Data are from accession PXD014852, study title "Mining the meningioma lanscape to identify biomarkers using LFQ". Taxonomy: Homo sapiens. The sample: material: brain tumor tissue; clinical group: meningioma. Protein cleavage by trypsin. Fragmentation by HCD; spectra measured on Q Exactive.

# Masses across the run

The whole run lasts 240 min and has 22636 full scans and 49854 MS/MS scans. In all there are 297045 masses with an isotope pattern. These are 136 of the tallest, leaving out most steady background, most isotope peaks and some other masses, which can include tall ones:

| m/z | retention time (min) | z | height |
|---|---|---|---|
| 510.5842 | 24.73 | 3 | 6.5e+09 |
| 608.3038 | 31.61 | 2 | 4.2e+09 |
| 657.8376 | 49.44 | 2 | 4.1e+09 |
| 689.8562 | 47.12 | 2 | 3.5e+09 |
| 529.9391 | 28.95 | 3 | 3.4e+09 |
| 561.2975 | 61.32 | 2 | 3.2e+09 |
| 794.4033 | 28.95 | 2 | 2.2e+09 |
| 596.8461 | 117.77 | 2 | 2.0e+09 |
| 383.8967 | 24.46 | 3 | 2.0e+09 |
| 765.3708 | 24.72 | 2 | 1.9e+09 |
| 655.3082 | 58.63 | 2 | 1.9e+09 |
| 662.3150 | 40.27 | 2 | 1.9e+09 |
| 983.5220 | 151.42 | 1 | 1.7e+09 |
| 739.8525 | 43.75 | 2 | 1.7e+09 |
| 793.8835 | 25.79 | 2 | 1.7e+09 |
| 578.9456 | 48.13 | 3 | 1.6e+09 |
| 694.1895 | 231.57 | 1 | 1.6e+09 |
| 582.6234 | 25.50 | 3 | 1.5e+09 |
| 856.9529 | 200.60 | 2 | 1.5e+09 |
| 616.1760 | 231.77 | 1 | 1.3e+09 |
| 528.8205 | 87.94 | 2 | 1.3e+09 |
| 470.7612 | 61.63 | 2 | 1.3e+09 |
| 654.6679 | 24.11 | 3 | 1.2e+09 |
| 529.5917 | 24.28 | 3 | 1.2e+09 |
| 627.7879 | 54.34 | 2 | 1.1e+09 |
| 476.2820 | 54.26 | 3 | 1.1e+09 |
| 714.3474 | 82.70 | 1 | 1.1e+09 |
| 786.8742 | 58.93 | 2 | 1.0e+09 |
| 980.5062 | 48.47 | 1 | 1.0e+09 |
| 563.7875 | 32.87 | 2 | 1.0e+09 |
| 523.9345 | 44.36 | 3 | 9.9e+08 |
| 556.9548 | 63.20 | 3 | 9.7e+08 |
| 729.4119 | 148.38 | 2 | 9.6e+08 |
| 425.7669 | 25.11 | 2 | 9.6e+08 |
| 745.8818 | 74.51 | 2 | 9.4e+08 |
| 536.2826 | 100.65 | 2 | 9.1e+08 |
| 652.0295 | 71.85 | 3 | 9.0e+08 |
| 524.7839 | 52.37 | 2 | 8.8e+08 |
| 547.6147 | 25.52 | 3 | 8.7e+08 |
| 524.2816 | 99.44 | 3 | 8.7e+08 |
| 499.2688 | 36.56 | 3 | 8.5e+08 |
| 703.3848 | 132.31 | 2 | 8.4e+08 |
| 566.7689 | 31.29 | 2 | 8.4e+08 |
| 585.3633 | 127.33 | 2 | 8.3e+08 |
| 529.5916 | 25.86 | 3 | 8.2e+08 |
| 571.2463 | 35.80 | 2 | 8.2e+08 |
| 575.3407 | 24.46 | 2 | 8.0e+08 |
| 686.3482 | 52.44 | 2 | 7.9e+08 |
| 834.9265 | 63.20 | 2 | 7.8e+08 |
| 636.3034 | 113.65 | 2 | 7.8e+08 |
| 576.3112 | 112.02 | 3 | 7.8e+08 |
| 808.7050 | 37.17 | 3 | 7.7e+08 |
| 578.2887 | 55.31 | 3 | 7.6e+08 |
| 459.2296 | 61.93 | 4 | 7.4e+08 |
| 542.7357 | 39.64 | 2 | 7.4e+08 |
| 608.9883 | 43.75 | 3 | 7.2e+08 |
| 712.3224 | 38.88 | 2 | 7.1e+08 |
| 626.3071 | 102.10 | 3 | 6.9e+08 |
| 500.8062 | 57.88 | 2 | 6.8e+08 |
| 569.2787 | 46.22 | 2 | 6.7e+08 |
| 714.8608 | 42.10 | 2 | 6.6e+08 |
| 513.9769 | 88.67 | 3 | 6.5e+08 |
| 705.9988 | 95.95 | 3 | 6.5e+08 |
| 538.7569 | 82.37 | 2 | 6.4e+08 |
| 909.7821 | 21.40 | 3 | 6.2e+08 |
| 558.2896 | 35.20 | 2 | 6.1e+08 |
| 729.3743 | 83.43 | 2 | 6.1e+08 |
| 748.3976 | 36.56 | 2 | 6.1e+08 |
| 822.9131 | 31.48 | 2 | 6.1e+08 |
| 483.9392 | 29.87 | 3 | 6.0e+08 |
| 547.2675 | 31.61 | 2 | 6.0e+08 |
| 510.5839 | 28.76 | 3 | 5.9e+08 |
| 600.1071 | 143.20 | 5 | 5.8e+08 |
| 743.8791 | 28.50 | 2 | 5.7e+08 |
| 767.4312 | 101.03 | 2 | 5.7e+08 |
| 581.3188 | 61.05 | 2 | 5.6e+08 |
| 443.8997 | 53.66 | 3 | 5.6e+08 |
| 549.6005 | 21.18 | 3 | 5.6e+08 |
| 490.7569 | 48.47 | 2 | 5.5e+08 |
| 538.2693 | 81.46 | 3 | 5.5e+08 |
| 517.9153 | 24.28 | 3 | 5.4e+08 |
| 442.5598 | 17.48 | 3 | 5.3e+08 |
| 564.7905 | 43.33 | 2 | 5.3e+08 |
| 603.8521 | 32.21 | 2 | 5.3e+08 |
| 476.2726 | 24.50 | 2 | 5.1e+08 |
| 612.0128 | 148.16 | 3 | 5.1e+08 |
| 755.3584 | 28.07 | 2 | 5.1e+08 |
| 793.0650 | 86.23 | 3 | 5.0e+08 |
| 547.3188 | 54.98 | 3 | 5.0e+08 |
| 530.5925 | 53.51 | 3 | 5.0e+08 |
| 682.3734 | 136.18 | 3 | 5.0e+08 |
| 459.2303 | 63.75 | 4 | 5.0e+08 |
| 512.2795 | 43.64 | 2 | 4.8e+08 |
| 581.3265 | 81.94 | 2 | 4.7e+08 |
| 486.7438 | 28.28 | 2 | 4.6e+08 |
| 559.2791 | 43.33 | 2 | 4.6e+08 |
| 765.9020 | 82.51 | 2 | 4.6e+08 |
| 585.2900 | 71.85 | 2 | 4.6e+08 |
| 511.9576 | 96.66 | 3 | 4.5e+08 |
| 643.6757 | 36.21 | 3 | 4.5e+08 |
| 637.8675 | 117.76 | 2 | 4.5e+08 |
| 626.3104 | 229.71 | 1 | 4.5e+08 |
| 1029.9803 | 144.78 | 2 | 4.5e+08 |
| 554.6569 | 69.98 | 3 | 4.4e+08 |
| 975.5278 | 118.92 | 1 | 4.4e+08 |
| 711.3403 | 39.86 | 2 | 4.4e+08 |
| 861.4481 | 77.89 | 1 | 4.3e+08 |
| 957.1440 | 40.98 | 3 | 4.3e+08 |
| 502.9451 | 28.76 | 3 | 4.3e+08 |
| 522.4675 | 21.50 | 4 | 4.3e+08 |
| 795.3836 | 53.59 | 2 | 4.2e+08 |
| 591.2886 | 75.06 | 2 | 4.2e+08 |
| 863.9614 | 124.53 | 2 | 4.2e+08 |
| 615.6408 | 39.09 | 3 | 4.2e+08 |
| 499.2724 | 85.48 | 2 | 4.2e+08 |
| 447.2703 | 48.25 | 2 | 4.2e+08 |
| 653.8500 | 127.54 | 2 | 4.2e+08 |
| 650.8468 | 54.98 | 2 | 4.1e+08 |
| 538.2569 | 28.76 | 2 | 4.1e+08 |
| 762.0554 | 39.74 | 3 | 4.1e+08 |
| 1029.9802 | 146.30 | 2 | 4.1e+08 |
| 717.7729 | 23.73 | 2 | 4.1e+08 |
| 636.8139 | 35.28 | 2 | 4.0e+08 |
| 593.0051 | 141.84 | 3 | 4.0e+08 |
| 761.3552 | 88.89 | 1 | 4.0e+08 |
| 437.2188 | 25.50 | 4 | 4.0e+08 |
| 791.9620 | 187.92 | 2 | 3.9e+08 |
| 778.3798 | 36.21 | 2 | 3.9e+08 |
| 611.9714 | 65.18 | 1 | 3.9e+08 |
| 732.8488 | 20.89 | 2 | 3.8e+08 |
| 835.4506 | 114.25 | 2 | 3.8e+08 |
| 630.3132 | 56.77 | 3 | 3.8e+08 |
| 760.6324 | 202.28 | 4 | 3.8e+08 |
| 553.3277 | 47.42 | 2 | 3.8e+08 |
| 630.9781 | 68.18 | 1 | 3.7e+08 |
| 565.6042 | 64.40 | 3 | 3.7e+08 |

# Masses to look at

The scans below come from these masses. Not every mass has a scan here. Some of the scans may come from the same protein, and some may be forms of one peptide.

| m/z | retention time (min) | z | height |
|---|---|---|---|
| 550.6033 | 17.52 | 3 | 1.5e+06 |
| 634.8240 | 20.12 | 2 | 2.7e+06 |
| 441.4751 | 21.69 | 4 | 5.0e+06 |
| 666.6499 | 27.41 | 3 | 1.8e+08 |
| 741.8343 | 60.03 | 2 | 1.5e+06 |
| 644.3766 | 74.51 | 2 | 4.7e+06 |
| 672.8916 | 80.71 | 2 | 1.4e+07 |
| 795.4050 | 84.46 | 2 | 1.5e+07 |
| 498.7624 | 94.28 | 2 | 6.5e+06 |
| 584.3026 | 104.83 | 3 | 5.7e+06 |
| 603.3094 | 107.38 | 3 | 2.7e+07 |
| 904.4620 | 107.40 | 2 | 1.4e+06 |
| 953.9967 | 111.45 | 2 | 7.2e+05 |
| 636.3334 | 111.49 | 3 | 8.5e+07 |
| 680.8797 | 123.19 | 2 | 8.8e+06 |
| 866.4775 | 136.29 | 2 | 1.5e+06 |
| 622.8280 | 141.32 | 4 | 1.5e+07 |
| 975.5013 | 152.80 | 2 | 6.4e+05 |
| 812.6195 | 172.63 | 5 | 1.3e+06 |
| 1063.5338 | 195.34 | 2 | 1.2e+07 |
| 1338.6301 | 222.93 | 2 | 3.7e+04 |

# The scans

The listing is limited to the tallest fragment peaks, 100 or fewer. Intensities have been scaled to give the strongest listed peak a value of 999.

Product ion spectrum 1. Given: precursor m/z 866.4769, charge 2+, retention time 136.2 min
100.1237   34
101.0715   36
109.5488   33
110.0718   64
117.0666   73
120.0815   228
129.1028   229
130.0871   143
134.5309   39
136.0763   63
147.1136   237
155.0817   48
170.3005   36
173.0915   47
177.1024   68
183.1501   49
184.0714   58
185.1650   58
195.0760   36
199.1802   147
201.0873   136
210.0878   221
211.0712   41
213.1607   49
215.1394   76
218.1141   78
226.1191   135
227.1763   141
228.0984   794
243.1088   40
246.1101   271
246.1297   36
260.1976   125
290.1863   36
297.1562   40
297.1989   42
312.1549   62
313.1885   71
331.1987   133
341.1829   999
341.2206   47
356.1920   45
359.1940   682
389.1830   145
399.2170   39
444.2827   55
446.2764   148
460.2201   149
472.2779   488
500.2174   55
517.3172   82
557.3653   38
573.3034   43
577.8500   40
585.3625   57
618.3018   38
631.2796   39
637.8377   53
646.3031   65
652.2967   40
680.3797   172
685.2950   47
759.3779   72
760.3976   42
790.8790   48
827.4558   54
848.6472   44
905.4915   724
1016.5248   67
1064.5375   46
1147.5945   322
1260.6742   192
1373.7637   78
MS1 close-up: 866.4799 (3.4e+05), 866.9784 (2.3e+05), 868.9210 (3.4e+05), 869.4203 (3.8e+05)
Best match: [+57.0215]-STLLINQPQYAWLK
Estimated confidence: leaning, 75%
Source protein: Alpha-aminoadipic semialdehyde dehydrogenase (ALDH7A1, P49419), if the peptide is right
Fragment matches:
101.0715  immonium Q
117.0666  a1
129.1028  y1-H2O
130.0871  y1-NH3
136.0763  immonium Y
147.1136  y1
199.1802  internal-LL-CO
215.1394  internal-TL
218.1141  a2
226.1191  internal-QP
227.1763  internal-LL
228.0984  b2-H2O
243.1088  internal-NQ
246.1101  b2
260.1976  y2
331.1987  a3
341.1829  b3-H2O
341.2206  internal-LIN
356.1920  internal-INQ
359.1940  b3
389.1830  internal-PQY
444.2827  a4
446.2764  y3
460.2201  internal-PQYA
472.2779  b4
517.3172  y4
557.3653  a5
585.3625  b5
646.3031  internal-PQYAW
680.3797  y5
905.4915  y7
1016.5248  y8-NH3
1147.5945  y9
1260.6742  y10
1373.7637  y11

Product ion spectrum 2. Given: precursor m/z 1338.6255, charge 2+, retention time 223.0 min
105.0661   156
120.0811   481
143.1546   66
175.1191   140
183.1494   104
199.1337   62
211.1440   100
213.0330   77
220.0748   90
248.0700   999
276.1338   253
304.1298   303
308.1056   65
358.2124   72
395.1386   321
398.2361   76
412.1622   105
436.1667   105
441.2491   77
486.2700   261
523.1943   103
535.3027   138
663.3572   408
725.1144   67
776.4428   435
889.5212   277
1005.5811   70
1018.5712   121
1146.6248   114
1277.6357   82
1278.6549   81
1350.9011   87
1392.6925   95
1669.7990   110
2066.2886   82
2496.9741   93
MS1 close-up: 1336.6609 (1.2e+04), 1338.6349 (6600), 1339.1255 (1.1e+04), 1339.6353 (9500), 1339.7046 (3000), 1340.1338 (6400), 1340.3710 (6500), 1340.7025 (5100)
Best match: SC[+57.0215]FQPLFQFEDMQEIIQNFVR
Estimated confidence: fairly confident, 90%
Source protein: Protein NDRG2 (NDRG2, Q9UN36)
Fragment matches:
120.0811  immonium F
175.1191  y1
183.1494  internal-PL-CO
211.1440  internal-PL
220.0748  a2
248.0700  b2
276.1338  internal-FQ
308.1056  internal-C[+57.0215]F
358.2124  internal-PLF
395.1386  b3
436.1667  internal-C[+57.0215]FQ
486.2700  internal-FQPL
523.1943  b4
535.3027  y4
663.3572  y5
776.4428  y6
889.5212  y7
1018.5712  y8
1146.6248  y9
1392.6925  y11

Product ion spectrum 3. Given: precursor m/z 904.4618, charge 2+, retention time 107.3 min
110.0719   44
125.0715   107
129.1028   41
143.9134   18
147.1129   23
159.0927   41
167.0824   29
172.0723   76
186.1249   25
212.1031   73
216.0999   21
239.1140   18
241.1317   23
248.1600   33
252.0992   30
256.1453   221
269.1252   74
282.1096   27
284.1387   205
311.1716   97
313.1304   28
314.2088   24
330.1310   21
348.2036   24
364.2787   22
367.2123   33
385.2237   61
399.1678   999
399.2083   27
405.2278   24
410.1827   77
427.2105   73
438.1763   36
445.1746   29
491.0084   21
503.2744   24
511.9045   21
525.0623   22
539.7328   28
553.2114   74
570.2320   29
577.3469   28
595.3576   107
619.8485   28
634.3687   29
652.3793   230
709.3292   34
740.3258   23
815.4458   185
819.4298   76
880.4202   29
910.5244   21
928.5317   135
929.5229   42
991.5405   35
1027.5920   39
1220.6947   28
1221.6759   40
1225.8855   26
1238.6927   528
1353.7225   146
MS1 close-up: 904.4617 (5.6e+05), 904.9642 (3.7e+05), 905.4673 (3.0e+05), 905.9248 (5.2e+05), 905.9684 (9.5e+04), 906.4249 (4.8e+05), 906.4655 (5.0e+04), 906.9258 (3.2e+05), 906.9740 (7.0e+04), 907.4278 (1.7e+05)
Best match: GNPWDPNVLYGPLHTK
Estimated confidence: confident, 99%
Source protein: Alpha-aminoadipic semialdehyde dehydrogenase (ALDH7A1, P49419)
Fragment matches:
110.0719  immonium H
129.1028  y1-H2O
147.1129  y1
159.0927  immonium W
172.0723  b2
212.1031  internal-NP
239.1140  internal-HT
241.1317  a3
248.1600  y2
252.0992  b3-NH3
256.1453  internal-PW-CO
269.1252  b3
284.1387  internal-PW
311.1716  internal-PNV
348.2036  internal-PLH
367.2123  y3-H2O
385.2237  y3
399.1678  internal-PWD
405.2278  internal-GPLH
438.1763  b4-NH3
553.2114  b5-NH3
570.2320  b5
577.3469  y5-H2O
595.3576  y5
619.8485  y11²⁺
634.3687  y6-H2O
652.3793  y6
709.3292  internal-PWDPNV
815.4458  y7
910.5244  y8-H2O
928.5317  y8
1027.5920  y9
1220.6947  y11-H2O
1221.6759  y11-NH3
1238.6927  y11
1353.7225  y12

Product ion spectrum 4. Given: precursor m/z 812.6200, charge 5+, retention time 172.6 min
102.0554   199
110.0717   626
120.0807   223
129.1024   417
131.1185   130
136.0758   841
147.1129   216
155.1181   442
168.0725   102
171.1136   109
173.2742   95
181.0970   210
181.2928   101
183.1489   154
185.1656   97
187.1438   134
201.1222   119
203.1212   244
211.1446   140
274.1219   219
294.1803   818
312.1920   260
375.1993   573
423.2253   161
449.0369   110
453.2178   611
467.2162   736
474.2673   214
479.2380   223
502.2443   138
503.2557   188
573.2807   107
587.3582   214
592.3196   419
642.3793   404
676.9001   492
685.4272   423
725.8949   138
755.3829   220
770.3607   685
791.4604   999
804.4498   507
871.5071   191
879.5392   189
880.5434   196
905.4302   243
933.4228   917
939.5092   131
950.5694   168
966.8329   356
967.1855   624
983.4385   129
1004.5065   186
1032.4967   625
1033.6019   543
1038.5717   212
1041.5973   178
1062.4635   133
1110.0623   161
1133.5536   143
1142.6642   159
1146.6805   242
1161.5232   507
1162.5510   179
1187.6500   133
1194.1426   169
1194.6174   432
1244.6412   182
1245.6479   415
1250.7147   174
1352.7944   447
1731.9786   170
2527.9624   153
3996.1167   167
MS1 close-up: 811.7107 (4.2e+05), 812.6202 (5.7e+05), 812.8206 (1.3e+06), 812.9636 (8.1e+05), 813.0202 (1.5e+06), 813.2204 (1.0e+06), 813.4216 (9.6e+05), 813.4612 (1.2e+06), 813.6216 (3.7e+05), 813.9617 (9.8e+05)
Best match: VMDRPGNYVEPTIVTGLGHDASIAHTETFAPILYVFK
Estimated confidence: fairly confident, 90%
Source protein: Alpha-aminoadipic semialdehyde dehydrogenase (ALDH7A1, P49419)
Fragment matches:
102.0554  immonium E
110.0717  immonium H
120.0807  immonium F
129.1024  y1-H2O
136.0758  immonium Y
147.1129  y1
203.1212  a2
294.1803  y2
312.1920  internal-PTI
467.2162  b8²⁺
502.2443  b4
770.3607  b7
879.5392  y7
880.5434  y7 iso1
905.4302  a8
933.4228  b8
950.5694  y8
1032.4967  b9
1161.5232  b10
1244.6412  y23²⁺

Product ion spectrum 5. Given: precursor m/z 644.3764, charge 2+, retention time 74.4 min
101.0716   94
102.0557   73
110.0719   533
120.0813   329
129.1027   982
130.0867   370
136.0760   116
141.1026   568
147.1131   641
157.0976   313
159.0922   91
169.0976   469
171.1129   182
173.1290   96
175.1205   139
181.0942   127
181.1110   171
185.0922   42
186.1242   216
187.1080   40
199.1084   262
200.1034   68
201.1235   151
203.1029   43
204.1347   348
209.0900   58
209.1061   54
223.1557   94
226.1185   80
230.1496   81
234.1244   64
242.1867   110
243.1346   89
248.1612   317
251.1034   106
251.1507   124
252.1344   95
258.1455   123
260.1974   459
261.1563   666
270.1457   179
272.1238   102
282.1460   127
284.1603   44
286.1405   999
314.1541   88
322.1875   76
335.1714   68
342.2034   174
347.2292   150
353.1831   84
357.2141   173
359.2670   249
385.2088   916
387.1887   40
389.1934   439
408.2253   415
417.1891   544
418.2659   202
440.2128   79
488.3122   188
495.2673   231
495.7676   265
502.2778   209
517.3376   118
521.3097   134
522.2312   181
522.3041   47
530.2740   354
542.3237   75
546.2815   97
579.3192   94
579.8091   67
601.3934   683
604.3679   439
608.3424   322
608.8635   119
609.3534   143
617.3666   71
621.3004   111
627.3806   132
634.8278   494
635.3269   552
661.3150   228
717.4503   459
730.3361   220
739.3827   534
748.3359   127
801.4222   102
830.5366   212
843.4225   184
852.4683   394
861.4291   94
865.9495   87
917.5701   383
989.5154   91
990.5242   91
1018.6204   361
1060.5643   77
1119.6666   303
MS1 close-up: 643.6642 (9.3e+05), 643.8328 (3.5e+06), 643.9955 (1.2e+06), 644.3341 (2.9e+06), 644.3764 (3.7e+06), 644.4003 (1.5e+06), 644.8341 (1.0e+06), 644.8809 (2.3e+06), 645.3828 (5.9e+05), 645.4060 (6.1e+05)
Best match: APTTSLISVAVTK
Estimated confidence: fairly confident, 90%
Source protein: Alpha-aminoadipic semialdehyde dehydrogenase (ALDH7A1, P49419)
Fragment matches:
129.1027  y1-H2O
130.0867  y1-NH3
141.1026  a2
147.1131  y1
169.0976  b2
230.1496  y2-H2O
248.1612  y2
252.1344  b3-H2O
258.1455  internal-SVA
270.1457  b3
347.2292  y3
353.1831  b4-H2O
357.2141  internal-SVAV
387.1887  internal-PTTS
418.2659  y4
440.2128  b5-H2O
517.3376  y5
604.3679  y6
608.8635  y12²⁺
717.4503  y7
830.5366  y8
917.5701  y9
1018.6204  y10
1119.6666  y11

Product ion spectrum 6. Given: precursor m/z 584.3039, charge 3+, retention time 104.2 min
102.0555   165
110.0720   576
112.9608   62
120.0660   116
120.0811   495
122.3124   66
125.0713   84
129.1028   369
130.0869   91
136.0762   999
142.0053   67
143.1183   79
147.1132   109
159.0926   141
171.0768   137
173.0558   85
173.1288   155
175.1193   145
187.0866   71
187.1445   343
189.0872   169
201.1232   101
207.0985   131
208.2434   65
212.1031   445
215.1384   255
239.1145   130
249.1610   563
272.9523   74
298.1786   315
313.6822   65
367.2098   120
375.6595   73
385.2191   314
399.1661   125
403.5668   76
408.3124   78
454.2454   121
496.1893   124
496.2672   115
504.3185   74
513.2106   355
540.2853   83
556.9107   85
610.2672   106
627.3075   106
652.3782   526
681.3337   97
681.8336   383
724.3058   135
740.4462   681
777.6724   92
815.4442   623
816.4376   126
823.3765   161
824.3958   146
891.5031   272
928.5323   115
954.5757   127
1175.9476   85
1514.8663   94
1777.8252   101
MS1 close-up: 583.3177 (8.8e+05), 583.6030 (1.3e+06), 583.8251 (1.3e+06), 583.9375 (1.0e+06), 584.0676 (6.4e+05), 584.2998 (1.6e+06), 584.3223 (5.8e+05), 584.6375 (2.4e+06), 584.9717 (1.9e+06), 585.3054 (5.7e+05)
Relative to scan 3, the neutral mass is about 57.02 Da lighter. Recurring here: that scan's y1, y3, y6, y7 and y8. Moved by the same mass: that scan's b3 to 212.1031 (b2 here), b5 to 513.2106 (b4 here).
Best match: NPWDPNVLYGPLHTK
Estimated confidence: confident, 98%
Source protein: Alpha-aminoadipic semialdehyde dehydrogenase (ALDH7A1, P49419)
Fragment matches:
110.0720  immonium H
129.1028  y1-H2O
130.0869  y1-NH3
136.0762  immonium Y
147.1132  y1
159.0926  immonium W
212.1031  b2
239.1145  internal-HT
298.1786  y5²⁺
367.2098  y3-H2O
385.2191  y3
399.1661  internal-PWD
496.1893  b4-NH3
513.2106  b4
610.2672  b5
652.3782  y6
724.3058  b6
815.4442  y7
823.3765  b7
928.5323  y8

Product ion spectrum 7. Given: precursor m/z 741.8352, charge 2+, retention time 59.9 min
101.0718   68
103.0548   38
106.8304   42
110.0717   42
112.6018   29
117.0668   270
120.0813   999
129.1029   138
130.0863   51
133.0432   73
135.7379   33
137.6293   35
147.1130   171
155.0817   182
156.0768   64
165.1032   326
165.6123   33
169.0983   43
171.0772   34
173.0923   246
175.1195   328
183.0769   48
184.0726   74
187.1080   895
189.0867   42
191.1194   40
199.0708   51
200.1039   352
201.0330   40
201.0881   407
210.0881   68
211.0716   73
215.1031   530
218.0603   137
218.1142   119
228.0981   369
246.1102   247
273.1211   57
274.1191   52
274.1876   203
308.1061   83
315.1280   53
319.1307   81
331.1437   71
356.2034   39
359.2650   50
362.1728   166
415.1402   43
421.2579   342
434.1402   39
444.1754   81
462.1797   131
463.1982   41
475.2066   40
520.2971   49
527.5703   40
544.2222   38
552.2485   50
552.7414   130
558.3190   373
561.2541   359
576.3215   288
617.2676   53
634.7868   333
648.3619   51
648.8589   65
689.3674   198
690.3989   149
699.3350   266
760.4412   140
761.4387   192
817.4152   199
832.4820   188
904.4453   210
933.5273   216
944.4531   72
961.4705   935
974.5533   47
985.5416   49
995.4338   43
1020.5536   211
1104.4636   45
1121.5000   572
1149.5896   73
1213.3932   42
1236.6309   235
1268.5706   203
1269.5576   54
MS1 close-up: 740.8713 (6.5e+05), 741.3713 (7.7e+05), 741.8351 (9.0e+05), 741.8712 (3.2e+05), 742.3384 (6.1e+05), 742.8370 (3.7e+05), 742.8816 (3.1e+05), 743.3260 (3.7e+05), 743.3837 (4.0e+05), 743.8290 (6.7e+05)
Best match: DVFC[+57.0215]GSQMHFVR
Estimated confidence: confident, 99%
Source protein: Glucose-6-phosphate 1-dehydrogenase (G6PD, P11413)
Fragment matches:
101.0718  immonium Q
110.0717  immonium H
120.0813  immonium F
133.0432  immonium C(cam)
175.1195  y1
187.1080  a2
215.1031  b2
218.0603  internal-C[+57.0215]G
273.1211  internal-GSQ
274.1876  y2
308.1061  internal-FC[+57.0215]
362.1728  b3
421.2579  y3
552.2485  y9-H2O²⁺
552.7414  y9-NH3²⁺
558.3190  y4
561.2541  y9²⁺
634.7868  y10²⁺
817.4152  y6
904.4453  y7
944.4531  y8-NH3
961.4705  y8
1104.4636  y9-NH3
1121.5000  y9
1268.5706  y10

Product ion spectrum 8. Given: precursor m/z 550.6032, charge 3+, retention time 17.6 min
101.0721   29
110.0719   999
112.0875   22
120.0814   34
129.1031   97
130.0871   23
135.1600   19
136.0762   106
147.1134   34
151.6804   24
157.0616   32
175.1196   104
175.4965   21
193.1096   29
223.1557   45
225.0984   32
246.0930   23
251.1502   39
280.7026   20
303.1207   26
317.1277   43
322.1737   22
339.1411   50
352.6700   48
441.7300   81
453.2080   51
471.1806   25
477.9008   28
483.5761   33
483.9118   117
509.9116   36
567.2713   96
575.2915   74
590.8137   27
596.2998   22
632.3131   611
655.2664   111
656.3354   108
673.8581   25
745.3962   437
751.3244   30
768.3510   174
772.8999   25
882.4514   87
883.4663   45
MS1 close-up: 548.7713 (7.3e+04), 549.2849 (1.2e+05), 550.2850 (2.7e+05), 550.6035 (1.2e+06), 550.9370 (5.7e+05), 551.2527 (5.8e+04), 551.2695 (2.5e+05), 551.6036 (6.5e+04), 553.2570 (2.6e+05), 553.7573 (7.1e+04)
Best match: NSHMNALHLGSQANR
Estimated confidence: confident, 99%
Source protein: Glucose-6-phosphate 1-dehydrogenase (G6PD, P11413)
Fragment matches:
101.0721  immonium Q
110.0719  immonium H
112.0875  immonium R-NH3
175.1196  y1
223.1557  internal-LH-CO
225.0984  internal-SH
246.0930  internal-MN
251.1502  internal-LH
317.1277  internal-MNA
339.1411  b3
441.7300  y8²⁺
453.2080  b8²⁺
483.5761  y13³⁺
575.2915  y5
590.8137  y11²⁺
632.3131  y6
655.2664  b6
656.3354  y12²⁺
745.3962  y7
751.3244  b7-NH3
768.3510  b7
882.4514  y8

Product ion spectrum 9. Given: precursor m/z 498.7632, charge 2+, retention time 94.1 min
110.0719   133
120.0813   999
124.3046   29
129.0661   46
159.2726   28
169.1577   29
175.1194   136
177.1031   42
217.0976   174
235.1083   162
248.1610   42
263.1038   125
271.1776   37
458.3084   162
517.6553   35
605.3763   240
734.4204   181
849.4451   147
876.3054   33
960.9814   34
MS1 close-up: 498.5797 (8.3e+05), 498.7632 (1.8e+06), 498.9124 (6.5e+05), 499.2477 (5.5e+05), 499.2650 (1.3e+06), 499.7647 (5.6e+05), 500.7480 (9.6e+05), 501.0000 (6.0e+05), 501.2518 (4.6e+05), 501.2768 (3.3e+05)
Best match: FDEFGIIR
Estimated confidence: confident, 99%
Source protein: Glucose-6-phosphate 1-dehydrogenase (G6PD, P11413)
Fragment matches:
120.0813  immonium F
175.1194  y1
235.1083  a2
263.1038  b2
271.1776  y2-NH3
458.3084  y4
605.3763  y5
734.4204  y6
849.4451  y7

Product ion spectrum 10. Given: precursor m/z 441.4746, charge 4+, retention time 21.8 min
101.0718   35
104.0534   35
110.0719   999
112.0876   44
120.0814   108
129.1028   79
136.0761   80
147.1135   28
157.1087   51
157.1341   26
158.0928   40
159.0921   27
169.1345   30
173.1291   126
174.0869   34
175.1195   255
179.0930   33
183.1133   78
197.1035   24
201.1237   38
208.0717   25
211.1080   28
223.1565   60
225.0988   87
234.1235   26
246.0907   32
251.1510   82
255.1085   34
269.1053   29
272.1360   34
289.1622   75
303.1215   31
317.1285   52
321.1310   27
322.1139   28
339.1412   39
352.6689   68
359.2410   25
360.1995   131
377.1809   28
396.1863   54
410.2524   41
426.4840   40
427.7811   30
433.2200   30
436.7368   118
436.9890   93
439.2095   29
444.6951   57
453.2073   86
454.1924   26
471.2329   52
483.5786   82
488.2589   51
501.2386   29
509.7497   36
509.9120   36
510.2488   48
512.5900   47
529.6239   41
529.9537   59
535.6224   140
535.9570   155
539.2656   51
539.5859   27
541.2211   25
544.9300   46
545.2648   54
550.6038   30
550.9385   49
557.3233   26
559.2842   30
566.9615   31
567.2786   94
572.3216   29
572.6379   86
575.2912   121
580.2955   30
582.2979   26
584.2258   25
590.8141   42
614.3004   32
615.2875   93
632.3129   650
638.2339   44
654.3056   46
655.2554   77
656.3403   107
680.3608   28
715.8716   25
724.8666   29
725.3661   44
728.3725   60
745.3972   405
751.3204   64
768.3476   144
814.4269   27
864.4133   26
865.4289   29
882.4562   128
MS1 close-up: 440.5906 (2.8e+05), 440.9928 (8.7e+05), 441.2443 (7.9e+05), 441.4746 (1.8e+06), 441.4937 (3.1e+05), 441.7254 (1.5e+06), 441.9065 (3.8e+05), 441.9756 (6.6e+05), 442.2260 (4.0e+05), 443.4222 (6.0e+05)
Compared with scan 8, the neutral mass is about 113.08 Da heavier. Shared peaks include scan 8's y1, y5, y6, y7, y8, y11²⁺, y12²⁺ and y13³⁺. Shifted by that mass, divided by the ion's charge: that scan's b6 to 768.3476 (b7 here), b8²⁺ to 509.7497 (b9²⁺ here).
Best match: LNSHMNALHLGSQANR
Estimated confidence: confident, 99%
Source protein: Glucose-6-phosphate 1-dehydrogenase (G6PD, P11413)
Fragment matches:
101.0718  immonium Q
104.0534  immonium M
110.0719  immonium H
112.0876  immonium R-NH3
157.1087  y1-H2O
158.0928  y1-NH3
175.1195  y1
197.1035  internal-SH-CO
211.1080  b2-NH3
223.1565  internal-LH-CO
225.0988  internal-SH
246.0907  internal-MN
251.1510  internal-LH
269.1053  internal-HM
272.1360  y2-NH3
289.1622  y2
317.1285  internal-MNA
321.1310  internal-NSH-H2O
339.1412  internal-NSH
360.1995  y3
433.2200  y8-NH3²⁺
471.2329  y4-NH3
483.5786  y13³⁺
488.2589  y4
501.2386  b9-NH3²⁺
509.7497  b9²⁺
512.5900  y14³⁺
550.6038  y15³⁺
550.9385  y15³⁺ iso1
575.2912  y5
582.2979  y11-NH3²⁺
590.8141  y11²⁺
614.3004  y6-H2O
615.2875  y6-NH3
632.3129  y6
656.3403  y12²⁺
724.8666  y13²⁺
725.3661  y13²⁺ iso1
728.3725  y7-NH3
745.3972  y7
751.3204  b7-NH3
768.3476  b7
864.4133  b8-NH3
865.4289  y8-NH3
882.4562  y8

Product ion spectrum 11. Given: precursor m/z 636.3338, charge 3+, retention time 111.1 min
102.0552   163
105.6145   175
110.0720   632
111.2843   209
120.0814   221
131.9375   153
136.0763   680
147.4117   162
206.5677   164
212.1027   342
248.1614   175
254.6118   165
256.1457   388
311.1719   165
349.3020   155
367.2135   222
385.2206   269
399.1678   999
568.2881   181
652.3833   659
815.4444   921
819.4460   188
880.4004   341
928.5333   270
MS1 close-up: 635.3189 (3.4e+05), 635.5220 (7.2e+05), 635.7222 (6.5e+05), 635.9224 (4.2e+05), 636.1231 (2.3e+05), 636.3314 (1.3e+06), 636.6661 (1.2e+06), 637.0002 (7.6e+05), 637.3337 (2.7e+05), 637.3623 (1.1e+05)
Relative to scan 3, this peptide measures about 99.07 Da heavier. Shared peaks include scan 3's y2, y3, y6, y7 and y8.
Best match: VGNPWDPNVLYGPLHTK
Estimated confidence: fairly confident, 90%
Source protein: Alpha-aminoadipic semialdehyde dehydrogenase (ALDH7A1, P49419)
Fragment matches:
110.0720  immonium H
136.0763  immonium Y
212.1027  internal-NP
248.1614  y2
311.1719  internal-PNV
367.2135  y3-H2O
385.2206  y3
399.1678  internal-PWD
652.3833  y6
815.4444  y7
880.4004  b8
928.5333  y8

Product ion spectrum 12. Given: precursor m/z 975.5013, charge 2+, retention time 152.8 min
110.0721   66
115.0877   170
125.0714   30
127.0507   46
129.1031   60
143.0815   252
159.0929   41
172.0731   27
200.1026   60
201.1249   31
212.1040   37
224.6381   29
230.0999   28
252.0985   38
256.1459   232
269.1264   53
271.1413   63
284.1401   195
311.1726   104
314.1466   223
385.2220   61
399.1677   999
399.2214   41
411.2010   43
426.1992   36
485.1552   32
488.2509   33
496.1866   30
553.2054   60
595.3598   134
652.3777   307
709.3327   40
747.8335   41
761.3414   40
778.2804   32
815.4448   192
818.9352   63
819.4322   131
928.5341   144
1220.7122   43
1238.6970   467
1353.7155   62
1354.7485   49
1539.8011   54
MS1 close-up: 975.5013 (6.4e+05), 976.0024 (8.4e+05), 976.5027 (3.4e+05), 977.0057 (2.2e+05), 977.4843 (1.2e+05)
Against scan 11, this peptide measures about 43.01 Da heavier. The peaks in common include scan 11's y3, y6, y7 and y8.
Best match: [+43.0058]-VGNPWDPNVLYGPLHTK
Estimated confidence: fairly confident, 85%
Source protein: Alpha-aminoadipic semialdehyde dehydrogenase (ALDH7A1, P49419)
Fragment matches:
110.0721  immonium H
115.0877  a1
129.1031  y1-H2O
143.0815  b1
159.0929  immonium W
172.0731  internal-GN
200.1026  b2
212.1040  internal-NP
256.1459  internal-PW-CO
269.1264  internal-GNP
284.1401  internal-PW
311.1726  internal-PNV
314.1466  b3
385.2220  y3
399.1677  internal-PWD
411.2010  b4
426.1992  internal-DPNV
595.3598  y5
652.3777  y6
709.3327  internal-PWDPNV
815.4448  y7
818.9352  y14²⁺
928.5341  y8
1238.6970  y11
1353.7155  y12
1539.8011  y13

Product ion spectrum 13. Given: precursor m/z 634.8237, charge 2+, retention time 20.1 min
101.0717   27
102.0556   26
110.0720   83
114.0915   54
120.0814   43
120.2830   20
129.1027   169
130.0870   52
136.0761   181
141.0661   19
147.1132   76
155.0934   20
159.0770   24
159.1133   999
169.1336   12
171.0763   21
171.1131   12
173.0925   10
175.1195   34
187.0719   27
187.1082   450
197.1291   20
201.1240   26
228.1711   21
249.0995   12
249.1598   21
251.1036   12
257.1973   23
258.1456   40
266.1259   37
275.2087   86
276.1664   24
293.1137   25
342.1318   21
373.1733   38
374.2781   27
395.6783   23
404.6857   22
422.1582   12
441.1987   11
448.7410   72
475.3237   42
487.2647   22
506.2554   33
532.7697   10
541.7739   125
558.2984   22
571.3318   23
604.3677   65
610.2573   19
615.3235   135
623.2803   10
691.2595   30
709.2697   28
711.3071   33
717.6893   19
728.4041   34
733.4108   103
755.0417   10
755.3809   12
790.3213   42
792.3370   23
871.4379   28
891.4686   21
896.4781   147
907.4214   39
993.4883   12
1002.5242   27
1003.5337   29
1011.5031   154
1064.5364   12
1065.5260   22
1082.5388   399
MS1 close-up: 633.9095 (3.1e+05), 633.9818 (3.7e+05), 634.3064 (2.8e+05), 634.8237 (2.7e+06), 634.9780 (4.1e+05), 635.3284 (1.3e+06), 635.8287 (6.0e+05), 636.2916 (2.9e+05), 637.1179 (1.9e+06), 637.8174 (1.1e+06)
Best match: SVADYEETVKK
Estimated confidence: confident, 99%
Source protein: Alpha-aminoadipic semialdehyde dehydrogenase (ALDH7A1, P49419)
Fragment matches:
102.0556  immonium E
129.1027  y1-H2O
130.0870  y1-NH3
136.0761  immonium Y
147.1132  y1
159.0770  internal-AD-CO
159.1133  a2
171.1131  internal-VA
187.0719  internal-AD
187.1082  b2
201.1240  internal-TV
228.1711  internal-VK
257.1973  y2-H2O
258.1456  b3
275.2087  y2
293.1137  internal-YE
373.1733  b4
374.2781  y3
422.1582  internal-YEE
448.7410  y7²⁺
475.3237  y4
506.2554  y8²⁺
532.7697  y9-H2O²⁺
541.7739  y9²⁺
604.3677  y5
733.4108  y6
896.4781  y7
993.4883  y8-H2O
1011.5031  y8
1064.5364  y9-H2O
1082.5388  y9

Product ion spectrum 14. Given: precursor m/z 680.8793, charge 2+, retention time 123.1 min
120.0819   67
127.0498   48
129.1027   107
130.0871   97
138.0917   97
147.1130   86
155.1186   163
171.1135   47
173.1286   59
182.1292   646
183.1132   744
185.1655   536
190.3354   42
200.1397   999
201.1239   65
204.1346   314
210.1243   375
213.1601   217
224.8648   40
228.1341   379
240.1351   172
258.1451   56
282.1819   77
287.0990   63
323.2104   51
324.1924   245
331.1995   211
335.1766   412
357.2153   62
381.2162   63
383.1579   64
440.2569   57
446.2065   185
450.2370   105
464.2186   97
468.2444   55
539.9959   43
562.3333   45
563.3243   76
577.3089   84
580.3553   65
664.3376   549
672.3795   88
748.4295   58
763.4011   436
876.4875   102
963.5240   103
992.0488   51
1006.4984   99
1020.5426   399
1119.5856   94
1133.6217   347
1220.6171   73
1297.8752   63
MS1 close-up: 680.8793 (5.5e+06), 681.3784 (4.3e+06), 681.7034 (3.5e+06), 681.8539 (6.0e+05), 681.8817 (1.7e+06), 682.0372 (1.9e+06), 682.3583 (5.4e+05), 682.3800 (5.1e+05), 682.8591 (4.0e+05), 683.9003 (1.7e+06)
Best match: QVLGSLVSLEMGK
Estimated confidence: confident, 99%
Source protein: Alpha-aminoadipic semialdehyde dehydrogenase (ALDH7A1, P49419)
Fragment matches:
129.1027  y1-H2O
130.0871  y1-NH3
147.1130  y1
171.1135  internal-LG
173.1286  internal-SL-CO
183.1132  internal-SL-H2O
185.1655  internal-VL-CO
200.1397  a2
201.1239  internal-SL
204.1346  y2
210.1243  b2-H2O
213.1601  internal-VL
228.1341  b2
240.1351  internal-LGS-H2O
258.1451  internal-LGS
323.2104  b3-H2O
324.1924  b3-NH3
335.1766  y3
357.2153  internal-VLGS
381.2162  b4-NH3
446.2065  y4-H2O
464.2186  y4
468.2444  b5-NH3
577.3089  y5
580.3553  b6-H2O
664.3376  y6
763.4011  y7
876.4875  y8
963.5240  y9
1020.5426  y10
1133.6217  y11

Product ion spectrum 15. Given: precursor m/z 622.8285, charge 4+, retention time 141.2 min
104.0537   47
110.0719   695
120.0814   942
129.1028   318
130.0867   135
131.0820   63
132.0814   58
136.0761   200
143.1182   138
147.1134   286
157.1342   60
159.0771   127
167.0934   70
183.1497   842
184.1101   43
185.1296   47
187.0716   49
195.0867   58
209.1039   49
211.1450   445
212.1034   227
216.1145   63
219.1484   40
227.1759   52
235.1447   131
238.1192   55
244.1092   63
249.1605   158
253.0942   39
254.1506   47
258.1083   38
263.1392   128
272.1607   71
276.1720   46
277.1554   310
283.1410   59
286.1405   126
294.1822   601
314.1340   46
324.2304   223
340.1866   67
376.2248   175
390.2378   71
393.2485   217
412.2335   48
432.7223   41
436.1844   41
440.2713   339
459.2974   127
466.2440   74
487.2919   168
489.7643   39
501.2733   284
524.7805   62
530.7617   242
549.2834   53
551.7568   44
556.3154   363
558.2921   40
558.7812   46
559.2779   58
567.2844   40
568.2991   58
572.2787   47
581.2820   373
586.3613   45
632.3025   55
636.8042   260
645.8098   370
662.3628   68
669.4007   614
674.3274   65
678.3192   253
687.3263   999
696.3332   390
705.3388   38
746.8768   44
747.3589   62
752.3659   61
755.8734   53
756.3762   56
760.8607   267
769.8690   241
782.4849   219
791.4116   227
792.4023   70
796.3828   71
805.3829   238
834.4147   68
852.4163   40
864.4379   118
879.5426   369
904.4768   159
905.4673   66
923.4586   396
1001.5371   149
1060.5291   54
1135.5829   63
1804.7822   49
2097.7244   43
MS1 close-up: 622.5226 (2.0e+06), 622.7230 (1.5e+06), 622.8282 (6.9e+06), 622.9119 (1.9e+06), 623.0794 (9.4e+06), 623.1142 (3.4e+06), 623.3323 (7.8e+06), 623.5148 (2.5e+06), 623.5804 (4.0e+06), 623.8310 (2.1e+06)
Compared with scan 4, the neutral mass is about 1570.78 Da lighter. Shared peaks include that scan's y1, y2 and y7.
Best match: TGLGHDASIAHTETFAPILYVFK
Estimated confidence: confident, 99%
Source protein: Alpha-aminoadipic semialdehyde dehydrogenase (ALDH7A1, P49419)
Fragment matches:
110.0719  immonium H
120.0814  immonium F
129.1028  y1-H2O
130.0867  y1-NH3
131.0820  a2
136.0761  immonium Y
147.1134  y1
157.1342  internal-IA-CO
159.0771  b2
167.0934  internal-GH-CO
183.1497  internal-PI-CO
185.1296  internal-IA
187.0716  internal-DA
195.0867  internal-GH
209.1039  internal-AH
211.1450  internal-PI
227.1759  internal-IL
235.1447  internal-YV-CO
253.0942  internal-HD
254.1506  b3-H2O
263.1392  internal-YV
272.1607  b3
276.1720  y2-H2O
277.1554  y2-NH3
294.1822  y2
324.2304  internal-PIL
376.2248  y3-NH3
390.2378  internal-ILY
393.2485  y3
440.2713  y7²⁺
466.2440  b5
487.2919  internal-PILY
530.7617  b11²⁺
556.3154  y4
572.2787  b12-H2O²⁺
581.2820  b12²⁺
586.3613  internal-PILYV
636.8042  b13-H2O²⁺
645.8098  b13²⁺
669.4007  y5
687.3263  b14-H2O²⁺
696.3332  b14²⁺
760.8607  b15-H2O²⁺
769.8690  b15²⁺
782.4849  y6
796.3828  b16-H2O²⁺
805.3829  b16²⁺
834.4147  b9-H2O
852.4163  b9
879.5426  y7
923.4586  b10
1060.5291  b11

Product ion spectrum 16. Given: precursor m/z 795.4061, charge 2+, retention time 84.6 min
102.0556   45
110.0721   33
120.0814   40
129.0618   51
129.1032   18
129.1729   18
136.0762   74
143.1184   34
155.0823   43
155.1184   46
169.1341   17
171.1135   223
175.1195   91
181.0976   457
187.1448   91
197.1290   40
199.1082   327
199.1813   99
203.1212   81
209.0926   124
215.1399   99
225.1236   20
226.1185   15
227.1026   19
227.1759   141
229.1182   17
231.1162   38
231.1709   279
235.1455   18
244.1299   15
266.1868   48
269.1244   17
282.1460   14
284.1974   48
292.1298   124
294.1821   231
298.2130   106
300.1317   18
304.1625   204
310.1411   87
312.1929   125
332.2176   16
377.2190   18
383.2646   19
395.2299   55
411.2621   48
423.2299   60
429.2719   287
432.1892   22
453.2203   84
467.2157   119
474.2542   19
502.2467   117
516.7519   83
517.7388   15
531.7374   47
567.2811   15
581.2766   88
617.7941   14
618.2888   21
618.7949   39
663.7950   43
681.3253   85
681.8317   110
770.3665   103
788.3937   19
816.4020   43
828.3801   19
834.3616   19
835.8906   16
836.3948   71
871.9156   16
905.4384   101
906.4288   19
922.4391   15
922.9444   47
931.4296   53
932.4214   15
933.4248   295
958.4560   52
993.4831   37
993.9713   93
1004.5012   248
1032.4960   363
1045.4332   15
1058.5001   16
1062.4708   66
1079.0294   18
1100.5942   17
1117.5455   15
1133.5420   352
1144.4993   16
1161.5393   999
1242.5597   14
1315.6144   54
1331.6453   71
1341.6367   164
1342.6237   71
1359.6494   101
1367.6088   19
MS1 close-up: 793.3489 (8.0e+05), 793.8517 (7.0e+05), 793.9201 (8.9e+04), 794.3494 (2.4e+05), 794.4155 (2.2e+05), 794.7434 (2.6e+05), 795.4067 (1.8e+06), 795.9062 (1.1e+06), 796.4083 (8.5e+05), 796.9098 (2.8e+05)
Relative to scan 4, this peptide measures about 2469.27 Da lighter. Shared peaks include scan 4's b4, b7, b8, b8²⁺, b9 and b10.
Best match: VMDRPGNYVEPTIV
Estimated confidence: confident, 99%
Source protein: Alpha-aminoadipic semialdehyde dehydrogenase (ALDH7A1, P49419)
Fragment matches:
102.0556  immonium E
136.0762  immonium Y
203.1212  a2
231.1162  b2
231.1709  y2
269.1244  internal-PGN
294.1821  internal-PTI-H2O
312.1929  internal-PTI
332.2176  y3
411.2621  y4-H2O
429.2719  y4
432.1892  internal-PGNY
467.2157  b8²⁺
474.2542  a4
502.2467  b4
516.7519  b9²⁺
581.2766  b10²⁺
770.3665  b7
905.4384  a8
933.4248  b8
1004.5012  a9
1032.4960  b9
1133.5420  a10
1144.4993  b10-NH3
1161.5393  b10
1331.6453  a12
1341.6367  b12-H2O
1342.6237  b12-NH3
1359.6494  b12

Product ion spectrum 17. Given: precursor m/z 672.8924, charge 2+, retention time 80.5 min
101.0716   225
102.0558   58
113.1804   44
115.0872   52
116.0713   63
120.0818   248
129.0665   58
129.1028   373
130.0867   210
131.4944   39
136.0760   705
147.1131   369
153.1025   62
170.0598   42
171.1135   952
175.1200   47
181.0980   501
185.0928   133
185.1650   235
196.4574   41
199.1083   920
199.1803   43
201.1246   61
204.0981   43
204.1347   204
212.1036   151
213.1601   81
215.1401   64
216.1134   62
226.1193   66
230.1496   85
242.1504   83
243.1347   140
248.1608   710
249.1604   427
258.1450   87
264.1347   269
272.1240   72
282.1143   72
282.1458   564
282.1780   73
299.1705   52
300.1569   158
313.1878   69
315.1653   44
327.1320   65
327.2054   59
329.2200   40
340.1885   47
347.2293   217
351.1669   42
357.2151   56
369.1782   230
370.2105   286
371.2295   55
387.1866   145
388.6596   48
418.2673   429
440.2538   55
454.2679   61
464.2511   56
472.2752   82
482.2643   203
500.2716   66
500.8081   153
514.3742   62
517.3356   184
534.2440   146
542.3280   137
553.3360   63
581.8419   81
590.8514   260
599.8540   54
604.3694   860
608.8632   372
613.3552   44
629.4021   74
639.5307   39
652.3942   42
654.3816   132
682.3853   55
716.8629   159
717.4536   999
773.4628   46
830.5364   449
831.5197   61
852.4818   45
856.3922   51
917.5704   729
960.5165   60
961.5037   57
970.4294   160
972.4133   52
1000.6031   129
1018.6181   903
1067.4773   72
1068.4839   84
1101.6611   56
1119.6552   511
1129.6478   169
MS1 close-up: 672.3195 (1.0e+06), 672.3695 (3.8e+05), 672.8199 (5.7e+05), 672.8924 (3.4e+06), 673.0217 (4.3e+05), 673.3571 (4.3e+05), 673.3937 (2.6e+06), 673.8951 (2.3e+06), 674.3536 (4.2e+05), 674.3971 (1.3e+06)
Compared with scan 5, the neutral mass is about 57.03 Da heavier. Recurring here: that scan's y5, y6, y7, y8, y9, y10, y11 and y12²⁺.
Best match: GAPTTSLISVAVTK
Estimated confidence: confident, 99%
Source protein: Alpha-aminoadipic semialdehyde dehydrogenase (ALDH7A1, P49419)
Fragment matches:
101.0716  a2
129.0665  b2
129.1028  y1-H2O
130.0867  y1-NH3
147.1131  y1
171.1135  internal-VA
181.0980  internal-PT-H2O
199.1083  internal-PT
201.1246  internal-SL
226.1193  b3
230.1496  y2-H2O
248.1608  y2
258.1450  internal-SVA
282.1458  internal-PTT-H2O
300.1569  internal-PTT
329.2200  y3-H2O
347.2293  y3
357.2151  internal-SVAV
371.2295  internal-ISVA
387.1866  internal-PTTS
418.2673  y4
500.2716  internal-PTTSL
500.8081  y10-H2O²⁺
517.3356  y5
599.8540  y12-H2O²⁺
604.3694  y6
608.8632  y12²⁺
613.3552  internal-PTTSLI
717.4536  y7
830.5364  y8
917.5704  y9
1000.6031  y10-H2O
1018.6181  y10
1101.6611  y11-H2O
1119.6552  y11

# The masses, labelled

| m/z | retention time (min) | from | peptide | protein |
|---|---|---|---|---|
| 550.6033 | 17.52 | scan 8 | NSHMNALHLGSQANR | G6PD |
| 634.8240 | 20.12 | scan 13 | SVADYEETVKK | ALDH7A1 |
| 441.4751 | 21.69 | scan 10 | LNSHMNALHLGSQANR | G6PD |
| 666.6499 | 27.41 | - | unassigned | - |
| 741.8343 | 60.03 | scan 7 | DVFC[+57.0215]GSQMHFVR | G6PD |
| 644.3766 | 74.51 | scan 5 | APTTSLISVAVTK | ALDH7A1 |
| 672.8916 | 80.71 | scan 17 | GAPTTSLISVAVTK | ALDH7A1 |
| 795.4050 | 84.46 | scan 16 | VMDRPGNYVEPTIV | ALDH7A1 |
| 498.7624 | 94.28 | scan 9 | FDEFGIIR | G6PD |
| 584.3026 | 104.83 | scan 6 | NPWDPNVLYGPLHTK | ALDH7A1 |
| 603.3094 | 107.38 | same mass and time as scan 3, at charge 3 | GNPWDPNVLYGPLHTK | ALDH7A1 |
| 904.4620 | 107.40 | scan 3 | GNPWDPNVLYGPLHTK | ALDH7A1 |
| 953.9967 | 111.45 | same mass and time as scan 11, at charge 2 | VGNPWDPNVLYGPLHTK | ALDH7A1 |
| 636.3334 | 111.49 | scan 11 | VGNPWDPNVLYGPLHTK | ALDH7A1 |
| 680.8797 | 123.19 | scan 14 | QVLGSLVSLEMGK | ALDH7A1 |
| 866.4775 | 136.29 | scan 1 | [+57.0215]-STLLINQPQYAWLK (uncertain) | ALDH7A1, if the peptide is right |
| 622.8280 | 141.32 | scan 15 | TGLGHDASIAHTETFAPILYVFK | ALDH7A1 |
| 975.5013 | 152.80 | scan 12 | [+43.0058]-VGNPWDPNVLYGPLHTK | ALDH7A1 |
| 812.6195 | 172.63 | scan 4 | VMDRPGNYVEPTIVTGLGHDASIAHTETFAPILYVFK | ALDH7A1 |
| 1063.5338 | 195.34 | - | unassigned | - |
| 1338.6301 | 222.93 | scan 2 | SC[+57.0215]FQPLFQFEDMQEIIQNFVR | NDRG2 |

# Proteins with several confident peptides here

- Scans 3, 4, 5, 6, 11, 12, 13, 14, 15, 16 and 17: 10 peptides of Alpha-aminoadipic semialdehyde dehydrogenase (ALDH7A1, P49419). These scans cover residues 84-94, 126-138, 219-232, 359-375 and 401-437 of its 539 residues. Scan 1 may belong here too.
- Scans 7, 8, 9 and 10: 4 peptides of Glucose-6-phosphate 1-dehydrogenase (G6PD, P11413). These scans cover residues 121-136, 250-257 and 443-454 of its 515 residues.